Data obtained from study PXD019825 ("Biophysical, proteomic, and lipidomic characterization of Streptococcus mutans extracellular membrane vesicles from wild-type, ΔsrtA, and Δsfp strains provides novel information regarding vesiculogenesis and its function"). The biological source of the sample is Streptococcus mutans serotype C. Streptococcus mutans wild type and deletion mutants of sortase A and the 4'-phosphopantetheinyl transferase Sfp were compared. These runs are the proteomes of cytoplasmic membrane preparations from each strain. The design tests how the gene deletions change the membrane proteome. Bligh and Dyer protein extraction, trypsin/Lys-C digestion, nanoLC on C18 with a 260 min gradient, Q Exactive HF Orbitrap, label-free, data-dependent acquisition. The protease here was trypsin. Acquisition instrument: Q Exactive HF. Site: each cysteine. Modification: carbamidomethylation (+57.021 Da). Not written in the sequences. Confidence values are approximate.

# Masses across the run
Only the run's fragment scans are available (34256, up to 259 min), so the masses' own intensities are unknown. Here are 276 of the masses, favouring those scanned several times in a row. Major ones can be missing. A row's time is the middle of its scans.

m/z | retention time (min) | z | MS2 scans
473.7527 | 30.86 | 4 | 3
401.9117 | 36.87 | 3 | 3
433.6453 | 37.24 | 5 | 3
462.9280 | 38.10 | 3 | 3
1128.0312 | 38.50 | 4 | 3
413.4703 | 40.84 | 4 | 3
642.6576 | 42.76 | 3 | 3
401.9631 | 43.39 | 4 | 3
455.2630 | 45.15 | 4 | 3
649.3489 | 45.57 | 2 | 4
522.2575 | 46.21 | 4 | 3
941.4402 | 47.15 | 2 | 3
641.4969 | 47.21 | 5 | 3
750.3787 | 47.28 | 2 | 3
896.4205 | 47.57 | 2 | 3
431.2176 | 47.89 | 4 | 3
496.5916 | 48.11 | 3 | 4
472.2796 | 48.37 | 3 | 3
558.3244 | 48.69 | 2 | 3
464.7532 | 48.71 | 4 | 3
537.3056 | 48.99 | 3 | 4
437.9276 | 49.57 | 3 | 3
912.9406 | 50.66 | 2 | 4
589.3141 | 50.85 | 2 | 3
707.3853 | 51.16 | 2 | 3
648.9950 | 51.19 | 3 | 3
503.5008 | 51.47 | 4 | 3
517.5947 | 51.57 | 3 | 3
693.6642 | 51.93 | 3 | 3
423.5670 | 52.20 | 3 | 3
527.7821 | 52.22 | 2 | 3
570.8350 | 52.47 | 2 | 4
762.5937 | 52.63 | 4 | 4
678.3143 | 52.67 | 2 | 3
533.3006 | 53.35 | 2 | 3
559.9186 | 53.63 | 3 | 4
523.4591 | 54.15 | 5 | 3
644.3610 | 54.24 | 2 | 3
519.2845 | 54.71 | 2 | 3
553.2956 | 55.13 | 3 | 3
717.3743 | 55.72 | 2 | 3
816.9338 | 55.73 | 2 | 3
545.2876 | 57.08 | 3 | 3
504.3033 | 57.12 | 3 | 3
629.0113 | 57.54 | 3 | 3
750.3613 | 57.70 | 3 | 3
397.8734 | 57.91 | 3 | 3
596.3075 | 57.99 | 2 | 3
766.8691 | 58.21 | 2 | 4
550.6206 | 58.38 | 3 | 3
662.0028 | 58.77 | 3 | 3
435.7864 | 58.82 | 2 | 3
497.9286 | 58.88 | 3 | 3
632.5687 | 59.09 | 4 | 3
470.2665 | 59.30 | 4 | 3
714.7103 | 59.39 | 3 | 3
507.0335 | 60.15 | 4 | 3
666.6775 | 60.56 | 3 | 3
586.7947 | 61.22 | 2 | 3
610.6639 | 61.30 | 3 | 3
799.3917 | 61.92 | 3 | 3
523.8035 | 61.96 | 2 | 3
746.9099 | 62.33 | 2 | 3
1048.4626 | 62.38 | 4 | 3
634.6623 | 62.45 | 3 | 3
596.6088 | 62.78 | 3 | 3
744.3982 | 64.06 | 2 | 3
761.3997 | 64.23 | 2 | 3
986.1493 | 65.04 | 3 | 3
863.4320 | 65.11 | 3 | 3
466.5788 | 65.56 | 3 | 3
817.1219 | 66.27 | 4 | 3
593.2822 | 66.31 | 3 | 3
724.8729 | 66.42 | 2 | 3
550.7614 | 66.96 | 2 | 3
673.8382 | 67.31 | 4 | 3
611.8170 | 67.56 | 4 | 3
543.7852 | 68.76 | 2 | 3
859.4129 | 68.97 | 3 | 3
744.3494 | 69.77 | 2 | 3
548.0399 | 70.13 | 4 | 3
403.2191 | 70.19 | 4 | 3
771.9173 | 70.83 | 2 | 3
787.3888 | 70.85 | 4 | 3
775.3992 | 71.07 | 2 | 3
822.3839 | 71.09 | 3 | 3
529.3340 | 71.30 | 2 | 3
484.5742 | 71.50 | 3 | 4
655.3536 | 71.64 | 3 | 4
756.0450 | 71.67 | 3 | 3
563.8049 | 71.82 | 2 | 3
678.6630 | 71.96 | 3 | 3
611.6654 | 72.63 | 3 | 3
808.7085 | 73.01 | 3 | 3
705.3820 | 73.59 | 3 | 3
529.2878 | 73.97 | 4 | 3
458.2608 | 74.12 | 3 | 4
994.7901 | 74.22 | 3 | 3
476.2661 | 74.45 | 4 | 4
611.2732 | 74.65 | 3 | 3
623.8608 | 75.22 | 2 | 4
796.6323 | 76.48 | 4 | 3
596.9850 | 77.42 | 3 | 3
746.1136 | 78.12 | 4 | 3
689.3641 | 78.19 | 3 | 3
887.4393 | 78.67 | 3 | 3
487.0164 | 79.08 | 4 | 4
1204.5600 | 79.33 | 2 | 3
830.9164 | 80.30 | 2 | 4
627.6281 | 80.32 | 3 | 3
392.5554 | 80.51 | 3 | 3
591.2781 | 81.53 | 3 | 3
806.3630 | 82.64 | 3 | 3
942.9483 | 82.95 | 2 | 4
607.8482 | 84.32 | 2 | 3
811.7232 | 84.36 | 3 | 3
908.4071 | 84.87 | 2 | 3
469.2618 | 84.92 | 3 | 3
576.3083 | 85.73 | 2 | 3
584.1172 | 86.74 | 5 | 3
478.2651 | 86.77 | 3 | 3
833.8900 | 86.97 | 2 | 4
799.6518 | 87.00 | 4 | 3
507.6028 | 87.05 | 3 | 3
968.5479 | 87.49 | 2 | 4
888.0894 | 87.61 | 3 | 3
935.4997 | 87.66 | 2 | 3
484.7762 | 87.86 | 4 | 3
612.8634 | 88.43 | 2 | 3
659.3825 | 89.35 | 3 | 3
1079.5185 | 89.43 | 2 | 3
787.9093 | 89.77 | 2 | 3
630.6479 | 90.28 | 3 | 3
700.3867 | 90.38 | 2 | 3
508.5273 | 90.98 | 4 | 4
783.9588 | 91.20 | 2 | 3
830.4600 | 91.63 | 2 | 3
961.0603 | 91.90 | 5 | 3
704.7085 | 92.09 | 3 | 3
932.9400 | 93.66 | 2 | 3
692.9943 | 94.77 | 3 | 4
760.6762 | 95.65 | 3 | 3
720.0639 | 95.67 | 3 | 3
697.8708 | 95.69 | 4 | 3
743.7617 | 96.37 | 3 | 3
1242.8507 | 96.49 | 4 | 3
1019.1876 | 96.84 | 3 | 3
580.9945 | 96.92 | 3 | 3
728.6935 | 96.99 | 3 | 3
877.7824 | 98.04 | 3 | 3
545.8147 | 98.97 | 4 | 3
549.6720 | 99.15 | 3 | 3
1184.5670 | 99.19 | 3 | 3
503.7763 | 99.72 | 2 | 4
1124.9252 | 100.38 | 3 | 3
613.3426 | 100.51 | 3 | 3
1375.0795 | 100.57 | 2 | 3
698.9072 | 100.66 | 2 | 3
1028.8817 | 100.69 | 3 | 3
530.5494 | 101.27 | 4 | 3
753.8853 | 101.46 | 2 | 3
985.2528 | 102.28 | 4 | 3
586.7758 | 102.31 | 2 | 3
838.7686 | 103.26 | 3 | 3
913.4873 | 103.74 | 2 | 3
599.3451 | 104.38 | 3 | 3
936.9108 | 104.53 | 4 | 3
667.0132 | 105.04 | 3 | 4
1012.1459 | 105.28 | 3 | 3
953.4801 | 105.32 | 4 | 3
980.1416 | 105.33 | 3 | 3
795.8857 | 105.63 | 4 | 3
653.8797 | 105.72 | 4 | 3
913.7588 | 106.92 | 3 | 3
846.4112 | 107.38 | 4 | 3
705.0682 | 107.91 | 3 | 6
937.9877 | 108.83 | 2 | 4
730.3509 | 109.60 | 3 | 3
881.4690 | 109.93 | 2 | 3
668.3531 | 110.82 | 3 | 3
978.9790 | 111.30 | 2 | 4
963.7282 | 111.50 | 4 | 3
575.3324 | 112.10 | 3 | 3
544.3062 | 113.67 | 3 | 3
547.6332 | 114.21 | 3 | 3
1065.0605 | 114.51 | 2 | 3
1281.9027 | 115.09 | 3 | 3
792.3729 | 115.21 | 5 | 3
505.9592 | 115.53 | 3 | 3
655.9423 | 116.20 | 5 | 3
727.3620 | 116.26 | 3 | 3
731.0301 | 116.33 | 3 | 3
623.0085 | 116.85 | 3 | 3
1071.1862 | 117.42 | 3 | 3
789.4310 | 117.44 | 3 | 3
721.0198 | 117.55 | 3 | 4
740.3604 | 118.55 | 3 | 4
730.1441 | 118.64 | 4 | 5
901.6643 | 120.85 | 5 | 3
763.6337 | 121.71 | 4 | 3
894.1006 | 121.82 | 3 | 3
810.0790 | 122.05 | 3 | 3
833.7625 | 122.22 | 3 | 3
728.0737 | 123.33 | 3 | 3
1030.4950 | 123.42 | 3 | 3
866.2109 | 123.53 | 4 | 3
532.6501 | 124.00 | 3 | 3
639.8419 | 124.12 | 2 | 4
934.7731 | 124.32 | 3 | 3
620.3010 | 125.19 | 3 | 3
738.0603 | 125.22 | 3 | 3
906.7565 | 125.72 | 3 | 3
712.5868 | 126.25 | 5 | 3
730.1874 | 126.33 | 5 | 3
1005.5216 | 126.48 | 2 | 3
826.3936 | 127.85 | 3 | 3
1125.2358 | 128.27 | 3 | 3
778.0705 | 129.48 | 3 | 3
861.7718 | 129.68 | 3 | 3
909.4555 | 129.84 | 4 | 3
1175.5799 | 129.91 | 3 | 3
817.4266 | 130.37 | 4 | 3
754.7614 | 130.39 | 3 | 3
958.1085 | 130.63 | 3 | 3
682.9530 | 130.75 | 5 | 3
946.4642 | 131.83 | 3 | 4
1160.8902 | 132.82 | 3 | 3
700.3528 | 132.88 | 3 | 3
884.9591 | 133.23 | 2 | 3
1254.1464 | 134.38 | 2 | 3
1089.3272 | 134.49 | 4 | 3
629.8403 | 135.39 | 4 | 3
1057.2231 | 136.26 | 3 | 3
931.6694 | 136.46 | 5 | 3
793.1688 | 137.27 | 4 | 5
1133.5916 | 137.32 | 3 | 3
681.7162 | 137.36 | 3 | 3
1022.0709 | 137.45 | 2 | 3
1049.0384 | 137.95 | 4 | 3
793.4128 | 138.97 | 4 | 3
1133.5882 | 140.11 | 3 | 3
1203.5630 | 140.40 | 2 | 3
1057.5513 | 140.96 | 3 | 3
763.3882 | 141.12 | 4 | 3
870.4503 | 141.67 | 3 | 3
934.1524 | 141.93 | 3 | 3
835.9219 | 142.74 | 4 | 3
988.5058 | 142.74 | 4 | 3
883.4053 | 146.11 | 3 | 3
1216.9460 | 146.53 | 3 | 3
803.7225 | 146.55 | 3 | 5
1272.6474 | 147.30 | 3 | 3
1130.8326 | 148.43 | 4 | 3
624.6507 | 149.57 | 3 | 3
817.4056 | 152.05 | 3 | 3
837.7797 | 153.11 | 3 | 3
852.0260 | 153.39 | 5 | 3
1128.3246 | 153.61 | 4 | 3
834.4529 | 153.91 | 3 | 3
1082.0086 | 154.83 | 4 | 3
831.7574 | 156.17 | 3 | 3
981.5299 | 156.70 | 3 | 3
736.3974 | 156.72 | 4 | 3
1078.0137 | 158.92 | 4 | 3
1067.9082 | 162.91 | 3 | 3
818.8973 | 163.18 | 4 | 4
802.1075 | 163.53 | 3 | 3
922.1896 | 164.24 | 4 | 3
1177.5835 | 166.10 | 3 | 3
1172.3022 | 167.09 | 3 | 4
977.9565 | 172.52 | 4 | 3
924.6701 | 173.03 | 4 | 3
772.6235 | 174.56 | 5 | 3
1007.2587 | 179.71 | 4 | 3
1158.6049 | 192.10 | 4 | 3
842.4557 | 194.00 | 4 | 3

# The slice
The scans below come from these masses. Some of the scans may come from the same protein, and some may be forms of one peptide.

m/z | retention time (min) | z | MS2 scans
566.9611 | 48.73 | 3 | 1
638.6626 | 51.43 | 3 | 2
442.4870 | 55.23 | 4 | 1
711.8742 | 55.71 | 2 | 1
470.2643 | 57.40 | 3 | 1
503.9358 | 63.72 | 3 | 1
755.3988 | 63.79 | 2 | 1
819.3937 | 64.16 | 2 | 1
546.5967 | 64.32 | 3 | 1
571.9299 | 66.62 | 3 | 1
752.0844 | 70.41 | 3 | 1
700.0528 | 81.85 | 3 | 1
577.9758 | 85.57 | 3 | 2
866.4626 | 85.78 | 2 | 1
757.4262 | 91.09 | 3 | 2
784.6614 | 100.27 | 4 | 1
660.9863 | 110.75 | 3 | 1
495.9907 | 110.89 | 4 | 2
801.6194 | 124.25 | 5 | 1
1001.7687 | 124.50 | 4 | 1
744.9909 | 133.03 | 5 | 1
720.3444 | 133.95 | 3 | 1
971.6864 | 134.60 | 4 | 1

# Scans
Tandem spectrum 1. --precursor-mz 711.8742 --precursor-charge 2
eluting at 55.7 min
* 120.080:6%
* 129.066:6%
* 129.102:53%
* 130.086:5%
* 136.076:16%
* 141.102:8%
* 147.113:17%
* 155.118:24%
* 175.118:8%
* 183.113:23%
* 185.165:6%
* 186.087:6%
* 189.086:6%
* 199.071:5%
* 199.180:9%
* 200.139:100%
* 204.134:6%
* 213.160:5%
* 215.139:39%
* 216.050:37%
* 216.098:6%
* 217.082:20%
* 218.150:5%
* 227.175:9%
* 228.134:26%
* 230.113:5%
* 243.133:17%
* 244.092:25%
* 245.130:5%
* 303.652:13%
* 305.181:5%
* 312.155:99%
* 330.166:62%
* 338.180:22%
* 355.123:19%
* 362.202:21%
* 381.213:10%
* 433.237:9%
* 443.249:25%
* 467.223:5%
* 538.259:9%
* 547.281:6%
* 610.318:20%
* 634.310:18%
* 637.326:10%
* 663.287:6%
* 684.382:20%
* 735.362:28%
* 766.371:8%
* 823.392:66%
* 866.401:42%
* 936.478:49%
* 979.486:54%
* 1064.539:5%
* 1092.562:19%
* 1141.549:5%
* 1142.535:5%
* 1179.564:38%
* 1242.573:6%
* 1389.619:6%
ID: DTIIIMTSNAGTGK with an M+1 precursor
Conf.: confident, 99%
Protein: ATP-dependent Clp protease ATP-binding subunit (IGS65_005135, A0AAX1JZI0)
Ion assignments:
129.102  y1-H2O
130.086  y1-NH3
147.113  y1
189.086  a2
199.071  b2-H2O
204.134  y2
216.098  internal GTG
217.082  b2
230.113  internal AGT
305.181  y3
312.155  b3-H2O
330.166  b3
362.202  y4
433.237  y5
443.249  b4
547.281  y6
634.310  y7
735.362  y8
866.401  y9
979.486  y10
1092.562  y11

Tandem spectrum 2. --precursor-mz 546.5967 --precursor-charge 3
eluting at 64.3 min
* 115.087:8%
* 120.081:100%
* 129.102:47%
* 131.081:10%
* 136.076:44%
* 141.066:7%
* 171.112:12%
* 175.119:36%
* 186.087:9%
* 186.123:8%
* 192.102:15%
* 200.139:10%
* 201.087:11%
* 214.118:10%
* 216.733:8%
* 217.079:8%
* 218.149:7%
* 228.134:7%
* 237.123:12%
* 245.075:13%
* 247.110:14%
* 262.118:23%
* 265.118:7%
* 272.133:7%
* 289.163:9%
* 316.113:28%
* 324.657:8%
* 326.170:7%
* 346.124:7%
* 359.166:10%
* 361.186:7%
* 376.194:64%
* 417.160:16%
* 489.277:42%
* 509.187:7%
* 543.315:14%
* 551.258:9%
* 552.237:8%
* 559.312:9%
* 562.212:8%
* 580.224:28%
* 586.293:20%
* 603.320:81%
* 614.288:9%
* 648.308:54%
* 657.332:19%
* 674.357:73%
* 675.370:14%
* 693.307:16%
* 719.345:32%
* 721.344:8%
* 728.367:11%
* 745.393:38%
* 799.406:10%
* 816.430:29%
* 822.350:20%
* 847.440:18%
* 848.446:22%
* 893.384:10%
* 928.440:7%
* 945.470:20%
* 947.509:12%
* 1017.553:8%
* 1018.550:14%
ID: YTDEAIEAAANLSNR
Conf.: confident, 99%
Protein: ATP-dependent Clp protease ATP-binding subunit (IGS65_005135, A0AAX1JZI0)
Ion assignments:
136.076  Imm-Y
175.119  y1
186.087  internal AN
200.139  internal NL-CO
201.087  internal EA
214.118  internal AAA
228.134  internal NL
237.123  a2
245.075  internal DE
247.110  b2-H2O
265.118  b2
272.133  y2-NH3
289.163  y2
316.113  internal DEA
346.124  internal TDE
359.166  y3-NH3
376.194  y3
417.160  internal TDEA
489.277  y4
509.187  b4
562.212  b5-H2O
580.224  b5
586.293  y5-NH3
603.320  y5
657.332  y6-NH3
674.357  y6
693.307  b6
728.367  y7-NH3
745.393  y7
799.406  y8-NH3
816.430  y8
822.350  b7
893.384  b8
928.440  y9-NH3
945.470  y9
Further peaks fit a co-eluting peptide: GTFNVVAVKAPGFGDR (3+, m/z 545.63): y5 551.258, y6 648.308, y7 719.345, y8 847.440

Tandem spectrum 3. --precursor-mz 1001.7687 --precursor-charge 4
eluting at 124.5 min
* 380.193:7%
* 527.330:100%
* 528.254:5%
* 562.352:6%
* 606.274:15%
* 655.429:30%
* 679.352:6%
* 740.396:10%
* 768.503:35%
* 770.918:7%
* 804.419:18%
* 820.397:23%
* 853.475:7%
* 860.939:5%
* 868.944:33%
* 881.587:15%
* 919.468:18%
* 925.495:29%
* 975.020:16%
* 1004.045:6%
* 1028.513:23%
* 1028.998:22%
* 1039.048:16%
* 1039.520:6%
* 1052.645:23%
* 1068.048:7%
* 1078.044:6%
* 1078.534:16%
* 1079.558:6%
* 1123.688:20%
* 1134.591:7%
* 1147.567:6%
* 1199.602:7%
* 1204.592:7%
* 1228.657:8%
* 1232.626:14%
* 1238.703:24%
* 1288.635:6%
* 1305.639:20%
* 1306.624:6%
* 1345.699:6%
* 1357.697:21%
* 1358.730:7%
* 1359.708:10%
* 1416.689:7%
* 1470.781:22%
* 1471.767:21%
ID: QRQDVILFIDEIHEIVGAGSAGDGNMDAGNILKPALAR
Conf.: confident, 98%
Protein: ATP-dependent Clp protease ATP-binding subunit (IGS65_005135, A0AAX1JZI0)
Ion assignments:
380.193  internal EIH
527.330  y5
528.254  b4
562.352  y11(2+)
655.429  y6
679.352  b11(2+)
740.396  b6
768.503  y7
770.918  y15(2+)
804.419  b13(2+)
853.475  b7
868.944  b14(2+)
881.587  y8
925.495  b15(2+)
975.020  b16(2+)
1028.513  y22(2+)
1039.048  b18(2+)
1052.645  y10
1078.044  y23(2+)
1123.688  y11
1134.591  y24(2+)
1228.657  b10
1232.626  b23(2+)
1238.703  y12
1357.697  b11
1470.781  b12

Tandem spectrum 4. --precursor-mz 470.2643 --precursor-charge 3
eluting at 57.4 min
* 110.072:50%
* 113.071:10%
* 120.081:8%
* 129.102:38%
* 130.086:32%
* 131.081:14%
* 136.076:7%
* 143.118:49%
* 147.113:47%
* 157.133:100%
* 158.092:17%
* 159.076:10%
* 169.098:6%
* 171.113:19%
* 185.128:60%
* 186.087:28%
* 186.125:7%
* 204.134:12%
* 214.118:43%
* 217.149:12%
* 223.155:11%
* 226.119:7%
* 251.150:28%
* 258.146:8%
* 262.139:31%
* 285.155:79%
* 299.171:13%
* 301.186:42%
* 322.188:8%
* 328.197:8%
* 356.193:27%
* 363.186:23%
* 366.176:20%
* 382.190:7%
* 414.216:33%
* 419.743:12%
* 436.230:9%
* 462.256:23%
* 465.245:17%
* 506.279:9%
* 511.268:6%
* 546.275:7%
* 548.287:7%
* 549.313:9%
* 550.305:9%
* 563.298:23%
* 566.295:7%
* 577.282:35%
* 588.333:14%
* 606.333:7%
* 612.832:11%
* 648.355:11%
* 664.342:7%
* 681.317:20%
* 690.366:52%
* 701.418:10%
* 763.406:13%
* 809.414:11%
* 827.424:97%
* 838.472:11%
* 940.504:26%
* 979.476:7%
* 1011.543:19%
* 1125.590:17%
ID: LAVNAIHLDVTDK
Conf.: confident, 99%
Protein: ATP-dependent Clp protease ATP-binding subunit (IGS65_005135, A0AAX1JZI0)
Ion assignments:
110.072  Imm-H
129.102  y1-H2O
130.086  y1-NH3
143.118  internal AV-CO
147.113  y1
157.133  a2
158.092  internal NA-CO
171.113  internal AV
185.128  b2
186.087  internal NA
186.125  internal VN-CO
214.118  internal VN
223.155  internal IH-CO
251.150  internal IH
262.139  y2
285.155  internal AVN
299.171  internal NAI
322.188  internal AIH
356.193  internal AVNA
363.186  y3
366.176  internal HLD
414.216  y7(2+)
436.230  internal NAIH
462.256  y4
465.245  internal HLDV
506.279  y9(2+)
563.298  y10(2+)
577.282  y5
612.832  y11(2+)
648.355  y12(2+)
690.366  y6
809.414  y7-H2O
827.424  y7
940.504  y8
1011.543  y9
1125.590  y10

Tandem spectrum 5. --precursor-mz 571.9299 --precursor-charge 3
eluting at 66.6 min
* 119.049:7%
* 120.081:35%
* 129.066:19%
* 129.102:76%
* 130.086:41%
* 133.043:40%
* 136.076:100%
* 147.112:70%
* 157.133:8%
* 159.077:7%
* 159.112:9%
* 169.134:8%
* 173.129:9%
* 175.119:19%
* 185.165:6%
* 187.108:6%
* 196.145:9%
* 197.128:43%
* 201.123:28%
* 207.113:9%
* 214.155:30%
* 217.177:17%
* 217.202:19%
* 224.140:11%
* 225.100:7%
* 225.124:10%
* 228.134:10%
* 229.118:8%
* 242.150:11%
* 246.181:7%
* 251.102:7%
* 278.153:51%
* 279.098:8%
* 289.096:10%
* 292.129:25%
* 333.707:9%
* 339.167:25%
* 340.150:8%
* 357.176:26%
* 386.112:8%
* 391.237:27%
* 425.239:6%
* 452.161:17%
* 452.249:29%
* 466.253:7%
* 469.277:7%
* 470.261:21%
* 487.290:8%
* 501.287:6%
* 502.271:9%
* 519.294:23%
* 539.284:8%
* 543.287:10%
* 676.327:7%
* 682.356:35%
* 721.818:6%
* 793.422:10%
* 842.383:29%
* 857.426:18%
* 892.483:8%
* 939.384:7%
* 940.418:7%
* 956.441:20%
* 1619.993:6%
ID: QIDLCQNCYQIMK
Conf.: confident, 99%
Protein: ATP-dependent Clp protease ATP-binding subunit (IGS65_005135, A0AAX1JZI0)
Ion assignments:
129.102  y1-H2O
130.086  y1-NH3
133.043  Imm-C(cam)
136.076  Imm-Y
147.112  y1
201.123  internal ID-CO
214.155  a2
224.140  b2-H2O
225.124  b2-NH3
229.118  internal ID
242.150  b2
278.153  y2
289.096  internal CQ
292.129  internal YQ
339.167  b3-H2O
340.150  b3-NH3
357.176  b3
391.237  y3
452.161  internal CYQ
452.249  b4-H2O
470.261  b4
501.287  y4-H2O
502.271  y4-NH3
519.294  y4
682.356  y5
842.383  y6
956.441  y7

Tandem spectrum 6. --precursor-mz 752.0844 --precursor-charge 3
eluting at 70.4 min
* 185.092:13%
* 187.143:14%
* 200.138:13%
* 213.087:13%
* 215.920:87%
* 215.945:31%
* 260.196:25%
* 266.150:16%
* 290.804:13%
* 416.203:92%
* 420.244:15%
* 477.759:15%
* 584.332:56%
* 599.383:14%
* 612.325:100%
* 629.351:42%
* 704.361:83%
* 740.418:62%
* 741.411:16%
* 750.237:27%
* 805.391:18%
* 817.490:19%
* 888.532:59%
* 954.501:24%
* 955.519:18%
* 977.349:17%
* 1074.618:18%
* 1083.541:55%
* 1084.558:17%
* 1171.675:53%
ID: RMQPVKVDEPSVAETITILK
Conf.: confident, 99%
Protein: ATP-dependent Clp protease ATP-binding subunit (IGS65_005135, A0AAX1JZI0)
Ion assignments:
185.092  internal PS
187.143  y3(2+)
260.196  y2
416.203  b3
420.244  b7(2+)
477.759  b8(2+)
584.332  a5
612.325  b5
740.418  b6
817.490  y7
888.532  y8
954.501  b8
1074.618  y10
1083.541  b9
1171.675  y11

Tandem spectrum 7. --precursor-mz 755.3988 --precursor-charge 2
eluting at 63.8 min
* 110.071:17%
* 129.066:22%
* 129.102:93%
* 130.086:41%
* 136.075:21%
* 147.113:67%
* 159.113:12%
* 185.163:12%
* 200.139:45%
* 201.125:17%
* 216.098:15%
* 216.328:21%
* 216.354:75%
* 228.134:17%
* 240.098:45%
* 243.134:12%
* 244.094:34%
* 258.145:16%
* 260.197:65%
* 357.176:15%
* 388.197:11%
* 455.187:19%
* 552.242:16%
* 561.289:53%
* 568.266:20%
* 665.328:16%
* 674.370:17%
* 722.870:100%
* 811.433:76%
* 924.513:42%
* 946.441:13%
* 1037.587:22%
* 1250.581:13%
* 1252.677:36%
ID: EQSQLIHLADDLK
Conf.: confident, 99%
Protein: ATP-dependent Clp protease ATP-binding subunit (IGS65_005135, A0AAX1JZI0)
Ion assignments:
110.071  Imm-H
129.102  y1-H2O
130.086  y1-NH3
147.113  y1
216.098  internal QS
240.098  b2-H2O
260.197  y2
455.187  b4-H2O
561.289  y5
568.266  b5-H2O
674.370  y6
811.433  y7
924.513  y8
1037.587  y9
1250.581  b11
1252.677  y11

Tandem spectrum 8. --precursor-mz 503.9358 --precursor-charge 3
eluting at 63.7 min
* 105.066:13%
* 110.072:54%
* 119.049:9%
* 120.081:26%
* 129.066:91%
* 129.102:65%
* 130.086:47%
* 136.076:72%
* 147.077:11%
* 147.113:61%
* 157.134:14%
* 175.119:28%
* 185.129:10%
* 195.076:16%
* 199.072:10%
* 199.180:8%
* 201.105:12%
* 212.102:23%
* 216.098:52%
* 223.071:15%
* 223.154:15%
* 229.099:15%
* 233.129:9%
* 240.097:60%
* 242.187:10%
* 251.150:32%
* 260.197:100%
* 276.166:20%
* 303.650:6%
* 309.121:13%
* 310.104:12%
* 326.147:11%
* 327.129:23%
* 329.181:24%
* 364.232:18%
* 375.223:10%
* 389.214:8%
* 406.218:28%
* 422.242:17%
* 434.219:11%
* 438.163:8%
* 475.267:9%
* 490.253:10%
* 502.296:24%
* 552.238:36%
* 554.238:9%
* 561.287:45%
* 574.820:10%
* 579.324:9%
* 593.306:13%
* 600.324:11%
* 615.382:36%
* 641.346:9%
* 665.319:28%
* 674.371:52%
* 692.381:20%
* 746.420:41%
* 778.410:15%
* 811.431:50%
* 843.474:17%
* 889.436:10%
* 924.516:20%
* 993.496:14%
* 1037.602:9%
The same neutral mass as scan 7, at another charge and at about the same time. Shared peaks include scan 7's y1, y2, y5, y6, y7, y8 and y9.
ID: EQSQLIHLADDLK
Conf.: confident, 99%
Protein: ATP-dependent Clp protease ATP-binding subunit (IGS65_005135, A0AAX1JZI0)
Ion assignments:
110.072  Imm-H
129.102  y1-H2O
130.086  y1-NH3
147.113  y1
240.097  b2-H2O
242.187  y2-H2O
260.197  y2
327.129  b3-H2O
329.181  y6-NH3(2+)
364.232  internal LIH
375.223  y3
406.218  y7(2+)
490.253  y4
561.287  y5
574.820  y10-NH3(2+)
674.371  y6
811.431  y7
924.516  y8
1037.602  y9

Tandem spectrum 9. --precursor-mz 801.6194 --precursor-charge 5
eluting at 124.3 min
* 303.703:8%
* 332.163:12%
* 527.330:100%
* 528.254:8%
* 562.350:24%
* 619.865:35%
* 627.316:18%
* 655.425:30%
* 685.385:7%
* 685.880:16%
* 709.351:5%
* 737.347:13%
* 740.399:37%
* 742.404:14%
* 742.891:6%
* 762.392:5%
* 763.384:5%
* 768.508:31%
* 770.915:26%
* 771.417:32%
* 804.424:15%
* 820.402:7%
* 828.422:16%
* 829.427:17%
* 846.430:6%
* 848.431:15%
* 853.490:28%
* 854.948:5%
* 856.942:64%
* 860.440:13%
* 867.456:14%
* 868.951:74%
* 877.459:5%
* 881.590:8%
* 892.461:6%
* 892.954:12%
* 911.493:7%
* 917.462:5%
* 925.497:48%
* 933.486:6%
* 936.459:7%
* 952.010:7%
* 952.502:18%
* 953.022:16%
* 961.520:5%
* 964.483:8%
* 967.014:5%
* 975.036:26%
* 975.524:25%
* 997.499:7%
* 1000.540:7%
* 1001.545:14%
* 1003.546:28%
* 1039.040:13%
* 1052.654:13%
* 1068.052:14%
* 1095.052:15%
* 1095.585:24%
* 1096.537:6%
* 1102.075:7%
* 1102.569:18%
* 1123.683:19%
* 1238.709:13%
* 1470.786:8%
Same neutral mass as scan 3, in a different charge state and at about the same time. Shared peaks include scan 3's y6, y7, y8, y10, y11, y11(2+), y12 and y15(2+).
ID: QRQDVILFIDEIHEIVGAGSAGDGNMDAGNILKPALAR
Conf.: confident, 99%
Protein: ATP-dependent Clp protease ATP-binding subunit (IGS65_005135, A0AAX1JZI0)
Ion assignments:
527.330  y5
528.254  b4
562.350  y11(2+)
619.865  y12(2+)
627.316  b5
655.425  y6
685.385  y13(2+)
740.399  b6
742.404  y14(2+)
762.392  y15-NH3(2+)
768.508  y7
770.915  y15(2+)
771.417  y15(2+) M+1
804.424  b13(2+)
828.422  y16(2+)
848.431  y17-NH3(2+)
853.490  b7
856.942  y17(2+)
860.440  b14-NH3(2+)
868.951  b14(2+)
881.590  y8
892.461  y18(2+)
925.497  b15(2+)
964.483  y20(2+)
975.036  b16(2+)
1000.540  b8
1003.546  b17(2+)
1039.040  b18(2+)
1052.654  y10
1102.075  b20-H2O(2+)
1102.569  b20-NH3(2+)
1123.683  y11
1238.709  y12
1470.786  b12

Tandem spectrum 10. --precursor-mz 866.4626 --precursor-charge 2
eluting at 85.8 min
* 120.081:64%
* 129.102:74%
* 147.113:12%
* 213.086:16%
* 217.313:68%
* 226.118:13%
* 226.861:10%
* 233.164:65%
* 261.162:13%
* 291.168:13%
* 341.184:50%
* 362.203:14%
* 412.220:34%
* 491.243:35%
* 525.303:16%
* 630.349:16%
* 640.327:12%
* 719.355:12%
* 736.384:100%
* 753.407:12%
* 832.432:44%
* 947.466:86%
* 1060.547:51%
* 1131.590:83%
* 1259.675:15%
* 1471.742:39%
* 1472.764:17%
ID: FLPDKAIDLLDEAGSK
Conf.: confident, 99%
Protein: ATP-dependent Clp protease ATP-binding subunit (IGS65_005135, A0AAX1JZI0)
Ion assignments:
120.081  Imm-F
129.102  y1-H2O
147.113  y1
213.086  internal PD
233.164  a2
261.162  b2
291.168  y3
341.184  internal PDK
362.203  y4
412.220  internal PDKA
491.243  y5
525.303  internal PDKAI
630.349  y12(2+)
640.327  internal PDKAID
719.355  y7
736.384  y14(2+)
832.432  y8
947.466  y9
1060.547  y10
1131.590  y11
1259.675  y12
1471.742  y14

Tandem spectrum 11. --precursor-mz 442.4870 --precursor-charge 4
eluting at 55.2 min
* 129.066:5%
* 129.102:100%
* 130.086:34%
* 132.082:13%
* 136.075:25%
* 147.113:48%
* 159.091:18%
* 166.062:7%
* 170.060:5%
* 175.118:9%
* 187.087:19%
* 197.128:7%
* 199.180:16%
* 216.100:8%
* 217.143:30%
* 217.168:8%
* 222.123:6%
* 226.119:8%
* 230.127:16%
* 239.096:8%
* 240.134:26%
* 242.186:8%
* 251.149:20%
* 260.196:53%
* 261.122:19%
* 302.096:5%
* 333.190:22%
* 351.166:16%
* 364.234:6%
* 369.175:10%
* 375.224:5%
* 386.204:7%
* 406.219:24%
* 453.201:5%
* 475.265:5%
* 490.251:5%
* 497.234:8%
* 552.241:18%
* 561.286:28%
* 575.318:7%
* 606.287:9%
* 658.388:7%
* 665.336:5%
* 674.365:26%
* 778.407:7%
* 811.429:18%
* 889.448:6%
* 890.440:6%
Compared with scan 8, this peptide measures about 257.13 Da heavier. The peaks in common include that scan's y1, y2, y3, y4, y5, y6, y7 and y7(2+).
ID: EKEQSQLIHLADDLK
Conf.: confident, 99%
Protein: ATP-dependent Clp protease ATP-binding subunit (IGS65_005135, A0AAX1JZI0)
Ion assignments:
129.102  y1-H2O
130.086  y1-NH3
147.113  y1
240.134  b2-H2O
242.186  y2-H2O
260.196  y2
302.096  internal ADD
364.234  internal LIH
369.175  b3-H2O
375.224  y3
386.204  internal KEQ
406.219  y7(2+)
490.251  y4
497.234  b4-H2O
561.286  y5
674.365  y6
811.429  y7

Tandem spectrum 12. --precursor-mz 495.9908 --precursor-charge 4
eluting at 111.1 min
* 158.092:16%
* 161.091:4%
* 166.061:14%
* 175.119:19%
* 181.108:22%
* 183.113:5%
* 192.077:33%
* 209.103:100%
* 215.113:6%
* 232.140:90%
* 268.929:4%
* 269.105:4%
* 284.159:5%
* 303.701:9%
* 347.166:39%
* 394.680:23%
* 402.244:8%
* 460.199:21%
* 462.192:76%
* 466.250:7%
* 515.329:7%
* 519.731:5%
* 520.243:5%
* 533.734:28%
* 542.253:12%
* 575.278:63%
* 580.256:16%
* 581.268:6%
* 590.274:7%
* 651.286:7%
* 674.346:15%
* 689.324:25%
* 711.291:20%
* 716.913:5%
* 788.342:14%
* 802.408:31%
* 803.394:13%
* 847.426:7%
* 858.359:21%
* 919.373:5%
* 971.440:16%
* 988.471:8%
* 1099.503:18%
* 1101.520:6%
ID: AHPDVMHMFLQVLDDGR
Conf.: confident, 99%
Protein: ATP-dependent Clp protease ATP-binding subunit (IGS65_005135, A0AAX1JZI0)
Ion assignments:
158.092  y1-NH3
175.119  y1
181.108  a2
209.103  b2
215.113  y2-NH3
232.140  y2
269.105  internal MH
347.166  y3
394.680  b7(2+)
460.199  b8(2+)
462.192  y4
533.734  b9(2+)
575.278  y5
580.256  internal PDVMH
581.268  b10-H2O(2+)
590.274  b10(2+)
651.286  b6
674.346  y6
711.291  internal PDVMHM
788.342  b7
802.408  y7

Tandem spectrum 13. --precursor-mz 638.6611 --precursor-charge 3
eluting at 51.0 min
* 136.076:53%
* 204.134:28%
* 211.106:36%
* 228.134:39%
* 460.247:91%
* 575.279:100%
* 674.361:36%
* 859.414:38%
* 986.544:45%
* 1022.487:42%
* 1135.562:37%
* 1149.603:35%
ID: LNEATIHLYANVN(+0.98)GQQK
Conf.: fairly confident, 90%
Protein: ATP-dependent Clp protease ATP-binding subunit (IGS65_005135, A0AAX1JZI0)
Ion assignments:
136.076  Imm-Y
211.106  b2-NH3
228.134  b2
460.247  y4
575.279  y5
859.414  y8
1022.487  y9
1135.562  y10

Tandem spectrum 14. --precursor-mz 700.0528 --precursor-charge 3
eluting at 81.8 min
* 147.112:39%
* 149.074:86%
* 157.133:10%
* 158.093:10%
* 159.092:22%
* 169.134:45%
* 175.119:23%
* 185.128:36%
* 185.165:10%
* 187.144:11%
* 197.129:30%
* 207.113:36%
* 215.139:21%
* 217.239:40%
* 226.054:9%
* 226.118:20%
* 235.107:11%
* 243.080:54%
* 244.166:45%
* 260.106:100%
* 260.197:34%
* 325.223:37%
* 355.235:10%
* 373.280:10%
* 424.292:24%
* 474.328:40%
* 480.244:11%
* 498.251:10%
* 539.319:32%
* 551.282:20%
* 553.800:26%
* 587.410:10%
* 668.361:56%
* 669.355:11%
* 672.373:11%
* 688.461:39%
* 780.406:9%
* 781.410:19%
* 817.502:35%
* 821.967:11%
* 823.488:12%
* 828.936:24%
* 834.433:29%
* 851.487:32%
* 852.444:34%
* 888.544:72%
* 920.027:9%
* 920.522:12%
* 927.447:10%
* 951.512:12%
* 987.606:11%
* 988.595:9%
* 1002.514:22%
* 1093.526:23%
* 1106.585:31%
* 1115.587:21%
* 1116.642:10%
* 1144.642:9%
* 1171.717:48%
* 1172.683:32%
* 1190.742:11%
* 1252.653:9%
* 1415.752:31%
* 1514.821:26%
Relative to scan 6, the neutral mass is about 156.09 Da lighter. Shared peaks include that scan's y2, y3(2+), y7 and y8. Shifted by that mass: that scan's b3 to 260.106 (b2 here), b9 to 927.447 (b8 here).
ID: MQPVKVDEPSVAETITILK
Conf.: confident, 99%
Protein: ATP-dependent Clp protease ATP-binding subunit (IGS65_005135, A0AAX1JZI0)
Ion assignments:
147.112  y1
187.144  y3(2+)
243.080  b2-NH3
260.106  b2
260.197  y2
325.223  internal PVK
373.280  y3
424.292  internal PVKV
474.328  y4
539.319  internal PVKVD
587.410  y5
668.361  internal PVKVDE
688.461  y6
780.406  b7-H2O
817.502  y7
821.967  y15(2+)
888.544  y8
920.027  y17(2+)
920.522  y17(2+) M+1
927.447  b8
987.606  y9
1093.526  b10-H2O
1415.752  y13
1514.821  y14

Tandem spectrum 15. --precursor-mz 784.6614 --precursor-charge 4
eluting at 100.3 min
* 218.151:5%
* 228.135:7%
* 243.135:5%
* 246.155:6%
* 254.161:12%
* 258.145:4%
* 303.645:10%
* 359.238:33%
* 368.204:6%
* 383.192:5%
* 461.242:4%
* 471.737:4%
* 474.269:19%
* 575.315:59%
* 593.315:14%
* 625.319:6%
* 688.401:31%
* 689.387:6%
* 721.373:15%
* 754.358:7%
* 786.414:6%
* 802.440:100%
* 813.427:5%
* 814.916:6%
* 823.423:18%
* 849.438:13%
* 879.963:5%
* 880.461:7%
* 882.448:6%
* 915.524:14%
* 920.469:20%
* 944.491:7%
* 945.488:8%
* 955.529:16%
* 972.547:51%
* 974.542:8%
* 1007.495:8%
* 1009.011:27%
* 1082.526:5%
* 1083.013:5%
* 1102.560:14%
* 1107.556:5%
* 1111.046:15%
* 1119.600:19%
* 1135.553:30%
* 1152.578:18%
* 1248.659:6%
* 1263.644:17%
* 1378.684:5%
ID: RPGGPQQQASQKPN(+0.98)GLLEEFGINLTDIAR
Conf.: fairly confident, 90%
Protein: ATP-dependent Clp protease ATP-binding subunit (IGS65_005135, A0AAX1JZI0)
Ion assignments:
228.135  internal IN
243.135  internal LE
246.155  y2
254.161  b2
359.238  y3
368.204  b4
383.192  internal PN(+0.98)GL
474.269  y4
575.315  y5
593.315  b6
625.319  internal PN(+0.98)GLLE
688.401  y6
721.373  b7
802.440  y7
814.916  b16-NH3(2+)
823.423  b16(2+)
849.438  b8
879.963  b17(2+)
880.461  b17(2+) M+1
915.524  y8
920.469  b9
944.491  b18(2+)
955.529  y9-NH3
972.547  y9
1007.495  b10
1009.011  b19(2+)
1082.526  b20(2+)
1111.046  b21(2+)
1119.600  y10
1135.553  b11
1248.659  y11
1263.644  b12

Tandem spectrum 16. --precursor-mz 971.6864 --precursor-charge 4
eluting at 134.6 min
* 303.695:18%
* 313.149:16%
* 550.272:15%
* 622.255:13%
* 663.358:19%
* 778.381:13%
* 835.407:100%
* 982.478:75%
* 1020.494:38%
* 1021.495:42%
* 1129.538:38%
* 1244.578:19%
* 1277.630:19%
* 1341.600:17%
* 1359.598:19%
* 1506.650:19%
ID: TDPENGPLNHLSQQNSSSINPFFDDFFGDLNNFR
Conf.: fairly confident, 90%
Protein: ATP-dependent Clp protease ATP-binding subunit (IGS65_005135, A0AAX1JZI0)
Ion assignments:
550.272  y4
622.255  internal PFFDD
663.358  y5
778.381  y6
835.407  y7
982.478  y8
1129.538  y9
1244.578  y10
1341.600  y11-H2O
1359.598  y11
1506.650  y12

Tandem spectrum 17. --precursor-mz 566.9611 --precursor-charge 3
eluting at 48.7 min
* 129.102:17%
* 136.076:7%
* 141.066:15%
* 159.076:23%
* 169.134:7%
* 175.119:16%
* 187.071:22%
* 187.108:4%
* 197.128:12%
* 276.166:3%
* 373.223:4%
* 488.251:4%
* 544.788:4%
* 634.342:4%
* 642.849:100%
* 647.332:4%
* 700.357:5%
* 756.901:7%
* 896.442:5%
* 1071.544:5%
ID: GEIDPVIGRDEEITR
Conf.: confident, 99%
Protein: ATP-dependent Clp protease ATP-binding subunit (IGS65_005135, A0AAX1JZI0)
Ion assignments:
159.076  a2
169.134  internal PV-CO
175.119  y1
187.071  b2
197.128  internal PV
276.166  y2
488.251  y8(2+)
544.788  y9(2+)
642.849  y11(2+)
647.332  y5
700.357  y12(2+)
756.901  y13(2+)
1071.544  y9-NH3

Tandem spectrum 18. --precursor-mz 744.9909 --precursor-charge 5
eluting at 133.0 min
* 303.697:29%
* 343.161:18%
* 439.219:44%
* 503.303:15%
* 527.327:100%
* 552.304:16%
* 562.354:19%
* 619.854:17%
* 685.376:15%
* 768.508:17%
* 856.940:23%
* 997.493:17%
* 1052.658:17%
ID: QDVILFIDEIHEIVGAGSAGDGNMDAGNILKPALAR with an M+1 precursor
Conf.: tentative, 60%
Protein: ATP-dependent Clp protease ATP-binding subunit (IGS65_005135, A0AAX1JZI0), if the peptide is right
Ion assignments:
343.161  b3
439.219  b4-NH3
527.327  y5
552.304  b5-NH3
562.354  y11(2+)
619.854  y12(2+)
685.376  y13(2+)
768.508  y7
856.940  y17(2+)
1052.658  y10

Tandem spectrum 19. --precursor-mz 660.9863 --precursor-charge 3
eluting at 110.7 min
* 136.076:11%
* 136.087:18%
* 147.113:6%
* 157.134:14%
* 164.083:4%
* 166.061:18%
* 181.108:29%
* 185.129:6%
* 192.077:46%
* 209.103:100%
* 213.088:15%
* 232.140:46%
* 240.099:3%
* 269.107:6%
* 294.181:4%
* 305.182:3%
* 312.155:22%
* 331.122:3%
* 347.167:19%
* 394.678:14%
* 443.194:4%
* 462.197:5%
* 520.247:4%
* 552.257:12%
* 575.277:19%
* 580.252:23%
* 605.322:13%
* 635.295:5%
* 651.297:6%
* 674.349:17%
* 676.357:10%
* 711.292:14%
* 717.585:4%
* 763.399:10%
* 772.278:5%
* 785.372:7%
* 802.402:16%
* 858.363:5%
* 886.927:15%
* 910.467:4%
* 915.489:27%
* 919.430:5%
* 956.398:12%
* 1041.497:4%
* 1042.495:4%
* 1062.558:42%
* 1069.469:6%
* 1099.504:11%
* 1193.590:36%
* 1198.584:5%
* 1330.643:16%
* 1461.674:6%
The same neutral mass as scan 12, at another charge and at about the same time. Recurring here: that scan's b6, b7(2+), y2, y3, y4, y5, y6 and y7.
ID: AHPDVMHMFLQVLDDGR
Conf.: confident, 99%
Protein: ATP-dependent Clp protease ATP-binding subunit (IGS65_005135, A0AAX1JZI0)
Ion assignments:
181.108  a2
209.103  b2
213.088  internal PD
232.140  y2
269.107  internal MH
312.155  internal PDV
347.167  y3
394.678  b7(2+)
443.194  internal PDVM
462.197  y4
520.247  b5
575.277  y5
580.252  internal PDVMH
651.297  b6
674.349  y6
711.292  internal PDVMHM
785.372  y7-NH3
802.402  y7
886.927  y15(2+)
915.489  y8
1062.558  y9
1193.590  y10
1330.643  y11

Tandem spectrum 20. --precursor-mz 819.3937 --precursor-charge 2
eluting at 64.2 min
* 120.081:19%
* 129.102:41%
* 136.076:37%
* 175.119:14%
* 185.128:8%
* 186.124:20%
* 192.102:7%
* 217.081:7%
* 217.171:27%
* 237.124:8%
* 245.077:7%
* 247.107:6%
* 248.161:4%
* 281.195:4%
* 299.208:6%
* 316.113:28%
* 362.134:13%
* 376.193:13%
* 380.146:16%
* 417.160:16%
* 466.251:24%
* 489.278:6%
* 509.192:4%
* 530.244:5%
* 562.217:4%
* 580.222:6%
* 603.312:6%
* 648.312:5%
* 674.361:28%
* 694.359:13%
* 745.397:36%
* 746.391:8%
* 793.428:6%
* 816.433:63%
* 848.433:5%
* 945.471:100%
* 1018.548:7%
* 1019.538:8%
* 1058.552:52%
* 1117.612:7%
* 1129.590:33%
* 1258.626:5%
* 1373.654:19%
The same neutral mass as scan 2, in a different charge state and at about the same time. Shared peaks include that scan's y1, y3, y4, y5, y6, y7, y8 and y9.
ID: YTDEAIEAAANLSNR
Conf.: confident, 99%
Protein: ATP-dependent Clp protease ATP-binding subunit (IGS65_005135, A0AAX1JZI0)
Ion assignments:
136.076  Imm-Y
175.119  y1
185.128  internal AI
217.081  internal TD
237.124  a2
245.077  internal DE
247.107  b2-H2O
316.113  internal DEA
362.134  b3-H2O
376.193  y3
380.146  b3
417.160  internal TDEA
489.278  y4
509.192  b4
562.217  b5-H2O
580.222  b5
603.312  y5
674.361  y6
745.397  y7
816.433  y8
945.471  y9
1058.552  y10
1129.590  y11
1258.626  y12
1373.654  y13

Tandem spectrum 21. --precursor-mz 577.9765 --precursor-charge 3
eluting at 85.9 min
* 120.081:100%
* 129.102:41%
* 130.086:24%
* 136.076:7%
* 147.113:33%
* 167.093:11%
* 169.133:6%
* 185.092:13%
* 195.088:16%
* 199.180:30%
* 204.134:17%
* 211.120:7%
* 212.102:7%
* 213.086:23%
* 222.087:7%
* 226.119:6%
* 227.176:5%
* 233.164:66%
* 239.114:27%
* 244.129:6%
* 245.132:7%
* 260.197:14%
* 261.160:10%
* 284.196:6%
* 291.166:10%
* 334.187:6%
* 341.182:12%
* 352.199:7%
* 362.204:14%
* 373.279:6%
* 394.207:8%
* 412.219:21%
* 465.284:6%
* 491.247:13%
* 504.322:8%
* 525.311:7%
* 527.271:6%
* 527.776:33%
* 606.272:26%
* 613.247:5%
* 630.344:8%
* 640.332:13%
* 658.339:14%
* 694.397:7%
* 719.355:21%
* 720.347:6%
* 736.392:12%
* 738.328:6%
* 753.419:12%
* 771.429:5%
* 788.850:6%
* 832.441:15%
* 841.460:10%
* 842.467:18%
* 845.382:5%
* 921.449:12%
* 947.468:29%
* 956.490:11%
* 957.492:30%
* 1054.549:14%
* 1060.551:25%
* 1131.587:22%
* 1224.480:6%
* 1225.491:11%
Same neutral mass as scan 10, in a different charge state and at about the same time. Recurring here: scan 10's y5, y7, y8, y9, y10, y11, y12(2+) and y14(2+).
ID: FLPDKAIDLLDEAGSK
Conf.: confident, 99%
Protein: ATP-dependent Clp protease ATP-binding subunit (IGS65_005135, A0AAX1JZI0)
Ion assignments:
120.081  Imm-F
129.102  y1-H2O
130.086  y1-NH3
147.113  y1
185.092  internal PD-CO
199.180  internal LL-CO
213.086  internal PD
227.176  internal LL
233.164  a2
244.129  internal DK
261.160  b2
291.166  y3
341.182  internal PDK
362.204  y4
412.219  internal PDKA
491.247  y5
606.272  y6
630.344  y12(2+)
640.332  internal PDKAID
719.355  y7
736.392  y14(2+)
832.441  y8
947.468  y9
1060.551  y10
1131.587  y11

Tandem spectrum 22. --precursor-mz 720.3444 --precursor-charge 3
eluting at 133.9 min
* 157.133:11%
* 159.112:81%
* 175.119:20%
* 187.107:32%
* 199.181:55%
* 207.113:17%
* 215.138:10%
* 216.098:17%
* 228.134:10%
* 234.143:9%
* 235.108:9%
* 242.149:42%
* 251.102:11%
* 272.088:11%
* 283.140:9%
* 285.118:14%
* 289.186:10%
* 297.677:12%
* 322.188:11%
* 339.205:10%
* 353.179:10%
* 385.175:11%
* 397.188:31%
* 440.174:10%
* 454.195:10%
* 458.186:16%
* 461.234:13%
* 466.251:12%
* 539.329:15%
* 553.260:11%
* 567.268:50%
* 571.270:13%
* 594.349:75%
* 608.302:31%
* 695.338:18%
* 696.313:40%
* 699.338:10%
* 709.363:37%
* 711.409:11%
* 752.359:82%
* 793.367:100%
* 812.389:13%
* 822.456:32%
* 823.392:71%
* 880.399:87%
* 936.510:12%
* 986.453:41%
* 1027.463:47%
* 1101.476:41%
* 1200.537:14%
ID: TNSVLGELGNFFSPEFMNR
Conf.: fairly confident, 90%
Protein: ATP-dependent Clp protease ATP-binding subunit (IGS65_005135, A0AAX1JZI0)
Ion assignments:
175.119  y1
216.098  b2
285.118  b3-H2O
385.175  b4-NH3
397.188  y6(2+)
567.268  y4
696.313  y5
793.367  y6
880.399  y7
1027.463  y8

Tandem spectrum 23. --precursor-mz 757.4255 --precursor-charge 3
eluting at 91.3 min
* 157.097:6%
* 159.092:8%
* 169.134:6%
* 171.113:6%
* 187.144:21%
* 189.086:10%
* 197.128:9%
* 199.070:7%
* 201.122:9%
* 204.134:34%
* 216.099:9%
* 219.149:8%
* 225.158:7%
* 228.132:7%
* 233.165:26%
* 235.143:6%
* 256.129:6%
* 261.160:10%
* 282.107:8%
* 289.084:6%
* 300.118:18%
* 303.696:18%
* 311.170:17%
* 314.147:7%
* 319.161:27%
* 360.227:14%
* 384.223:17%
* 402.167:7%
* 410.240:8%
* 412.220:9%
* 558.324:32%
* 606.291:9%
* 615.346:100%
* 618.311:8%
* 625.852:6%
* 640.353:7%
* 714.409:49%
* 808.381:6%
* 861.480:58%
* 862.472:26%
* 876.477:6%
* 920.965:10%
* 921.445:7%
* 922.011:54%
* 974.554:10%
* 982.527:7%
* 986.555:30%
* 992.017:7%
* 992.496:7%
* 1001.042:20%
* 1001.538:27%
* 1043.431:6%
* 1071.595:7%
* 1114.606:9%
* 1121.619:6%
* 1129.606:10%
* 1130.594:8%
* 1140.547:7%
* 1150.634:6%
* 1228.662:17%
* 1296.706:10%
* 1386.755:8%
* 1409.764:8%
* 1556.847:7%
ID: VGLGTPNRPIGSFLFVGPTGVGK
Conf.: confident, 99%
Protein: ATP-dependent Clp protease ATP-binding subunit (IGS65_005135, A0AAX1JZI0)
Ion assignments:
157.097  b2
171.113  internal GL
204.134  y2
228.132  internal GLG
233.165  internal FL-CO
256.129  internal GTP
261.160  internal FL
360.227  y4
410.240  b5-H2O
412.220  internal PTGVG
558.324  y6
615.346  y7
640.353  b13-NH3(2+)
714.409  y8
861.480  y9
922.011  y18(2+)
974.554  y10
1001.042  y20(2+)
1001.538  y20(2+) M+1
1121.619  y11
1296.706  b13
1409.764  b14
1556.847  b15

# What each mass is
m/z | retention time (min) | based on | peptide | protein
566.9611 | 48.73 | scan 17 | GEIDPVIGRDEEITR | ATP-dependent Clp protease ATP-binding subunit (A0AAX1JZI0)
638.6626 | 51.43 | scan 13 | LNEATIHLYANVN(+0.98)GQQK | ATP-dependent Clp protease ATP-binding subunit (A0AAX1JZI0)
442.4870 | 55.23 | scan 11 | EKEQSQLIHLADDLK | ATP-dependent Clp protease ATP-binding subunit (A0AAX1JZI0)
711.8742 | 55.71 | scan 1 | DTIIIMTSNAGTGK with an M+1 precursor | ATP-dependent Clp protease ATP-binding subunit (A0AAX1JZI0)
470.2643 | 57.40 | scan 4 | LAVNAIHLDVTDK | ATP-dependent Clp protease ATP-binding subunit (A0AAX1JZI0)
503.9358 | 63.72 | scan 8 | EQSQLIHLADDLK | ATP-dependent Clp protease ATP-binding subunit (A0AAX1JZI0)
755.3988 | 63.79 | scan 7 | EQSQLIHLADDLK | ATP-dependent Clp protease ATP-binding subunit (A0AAX1JZI0)
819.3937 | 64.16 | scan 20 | YTDEAIEAAANLSNR | ATP-dependent Clp protease ATP-binding subunit (A0AAX1JZI0)
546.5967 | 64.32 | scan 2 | YTDEAIEAAANLSNR | ATP-dependent Clp protease ATP-binding subunit (A0AAX1JZI0)
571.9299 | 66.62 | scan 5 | QIDLCQNCYQIMK | ATP-dependent Clp protease ATP-binding subunit (A0AAX1JZI0)
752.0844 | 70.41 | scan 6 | RMQPVKVDEPSVAETITILK | ATP-dependent Clp protease ATP-binding subunit (A0AAX1JZI0)
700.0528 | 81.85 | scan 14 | MQPVKVDEPSVAETITILK | ATP-dependent Clp protease ATP-binding subunit (A0AAX1JZI0)
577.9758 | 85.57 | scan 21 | FLPDKAIDLLDEAGSK | ATP-dependent Clp protease ATP-binding subunit (A0AAX1JZI0)
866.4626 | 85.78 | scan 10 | FLPDKAIDLLDEAGSK | ATP-dependent Clp protease ATP-binding subunit (A0AAX1JZI0)
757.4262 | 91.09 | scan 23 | VGLGTPNRPIGSFLFVGPTGVGK | ATP-dependent Clp protease ATP-binding subunit (A0AAX1JZI0)
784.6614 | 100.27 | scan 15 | RPGGPQQQASQKPN(+0.98)GLLEEFGINLTDIAR | ATP-dependent Clp protease ATP-binding subunit (A0AAX1JZI0)
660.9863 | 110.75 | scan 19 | AHPDVMHMFLQVLDDGR | ATP-dependent Clp protease ATP-binding subunit (A0AAX1JZI0)
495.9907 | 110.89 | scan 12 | AHPDVMHMFLQVLDDGR | ATP-dependent Clp protease ATP-binding subunit (A0AAX1JZI0)
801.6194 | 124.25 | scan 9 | QRQDVILFIDEIHEIVGAGSAGDGNMDAGNILKPALAR | ATP-dependent Clp protease ATP-binding subunit (A0AAX1JZI0)
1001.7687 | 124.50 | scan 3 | QRQDVILFIDEIHEIVGAGSAGDGNMDAGNILKPALAR | ATP-dependent Clp protease ATP-binding subunit (A0AAX1JZI0)
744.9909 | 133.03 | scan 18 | QDVILFIDEIHEIVGAGSAGDGNMDAGNILKPALAR with an M+1 precursor (uncertain) | ATP-dependent Clp protease ATP-binding subunit (A0AAX1JZI0), if the peptide is right
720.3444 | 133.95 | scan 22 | TNSVLGELGNFFSPEFMNR | ATP-dependent Clp protease ATP-binding subunit (A0AAX1JZI0)
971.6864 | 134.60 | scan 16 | TDPENGPLNHLSQQNSSSINPFFDDFFGDLNNFR | ATP-dependent Clp protease ATP-binding subunit (A0AAX1JZI0)

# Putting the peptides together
- Scans 1, 2, 3, 4, 5, 6, 7, 8, 9, 10, 11, 12, 13, 14, 15, 16, 17, 19, 20, 21, 22 and 23: 17 peptides of ATP-dependent Clp protease ATP-binding subunit (IGS65_005135, A0AAX1JZI0). These scans cover residues 8-71, 98-126, 128-142, 221-258, 284-303, 317-331, 337-352, 436-450, 472-494, 565-581, 594-607, 622-640 and 670-682 of its 753 residues. Scan 18 may belong here too.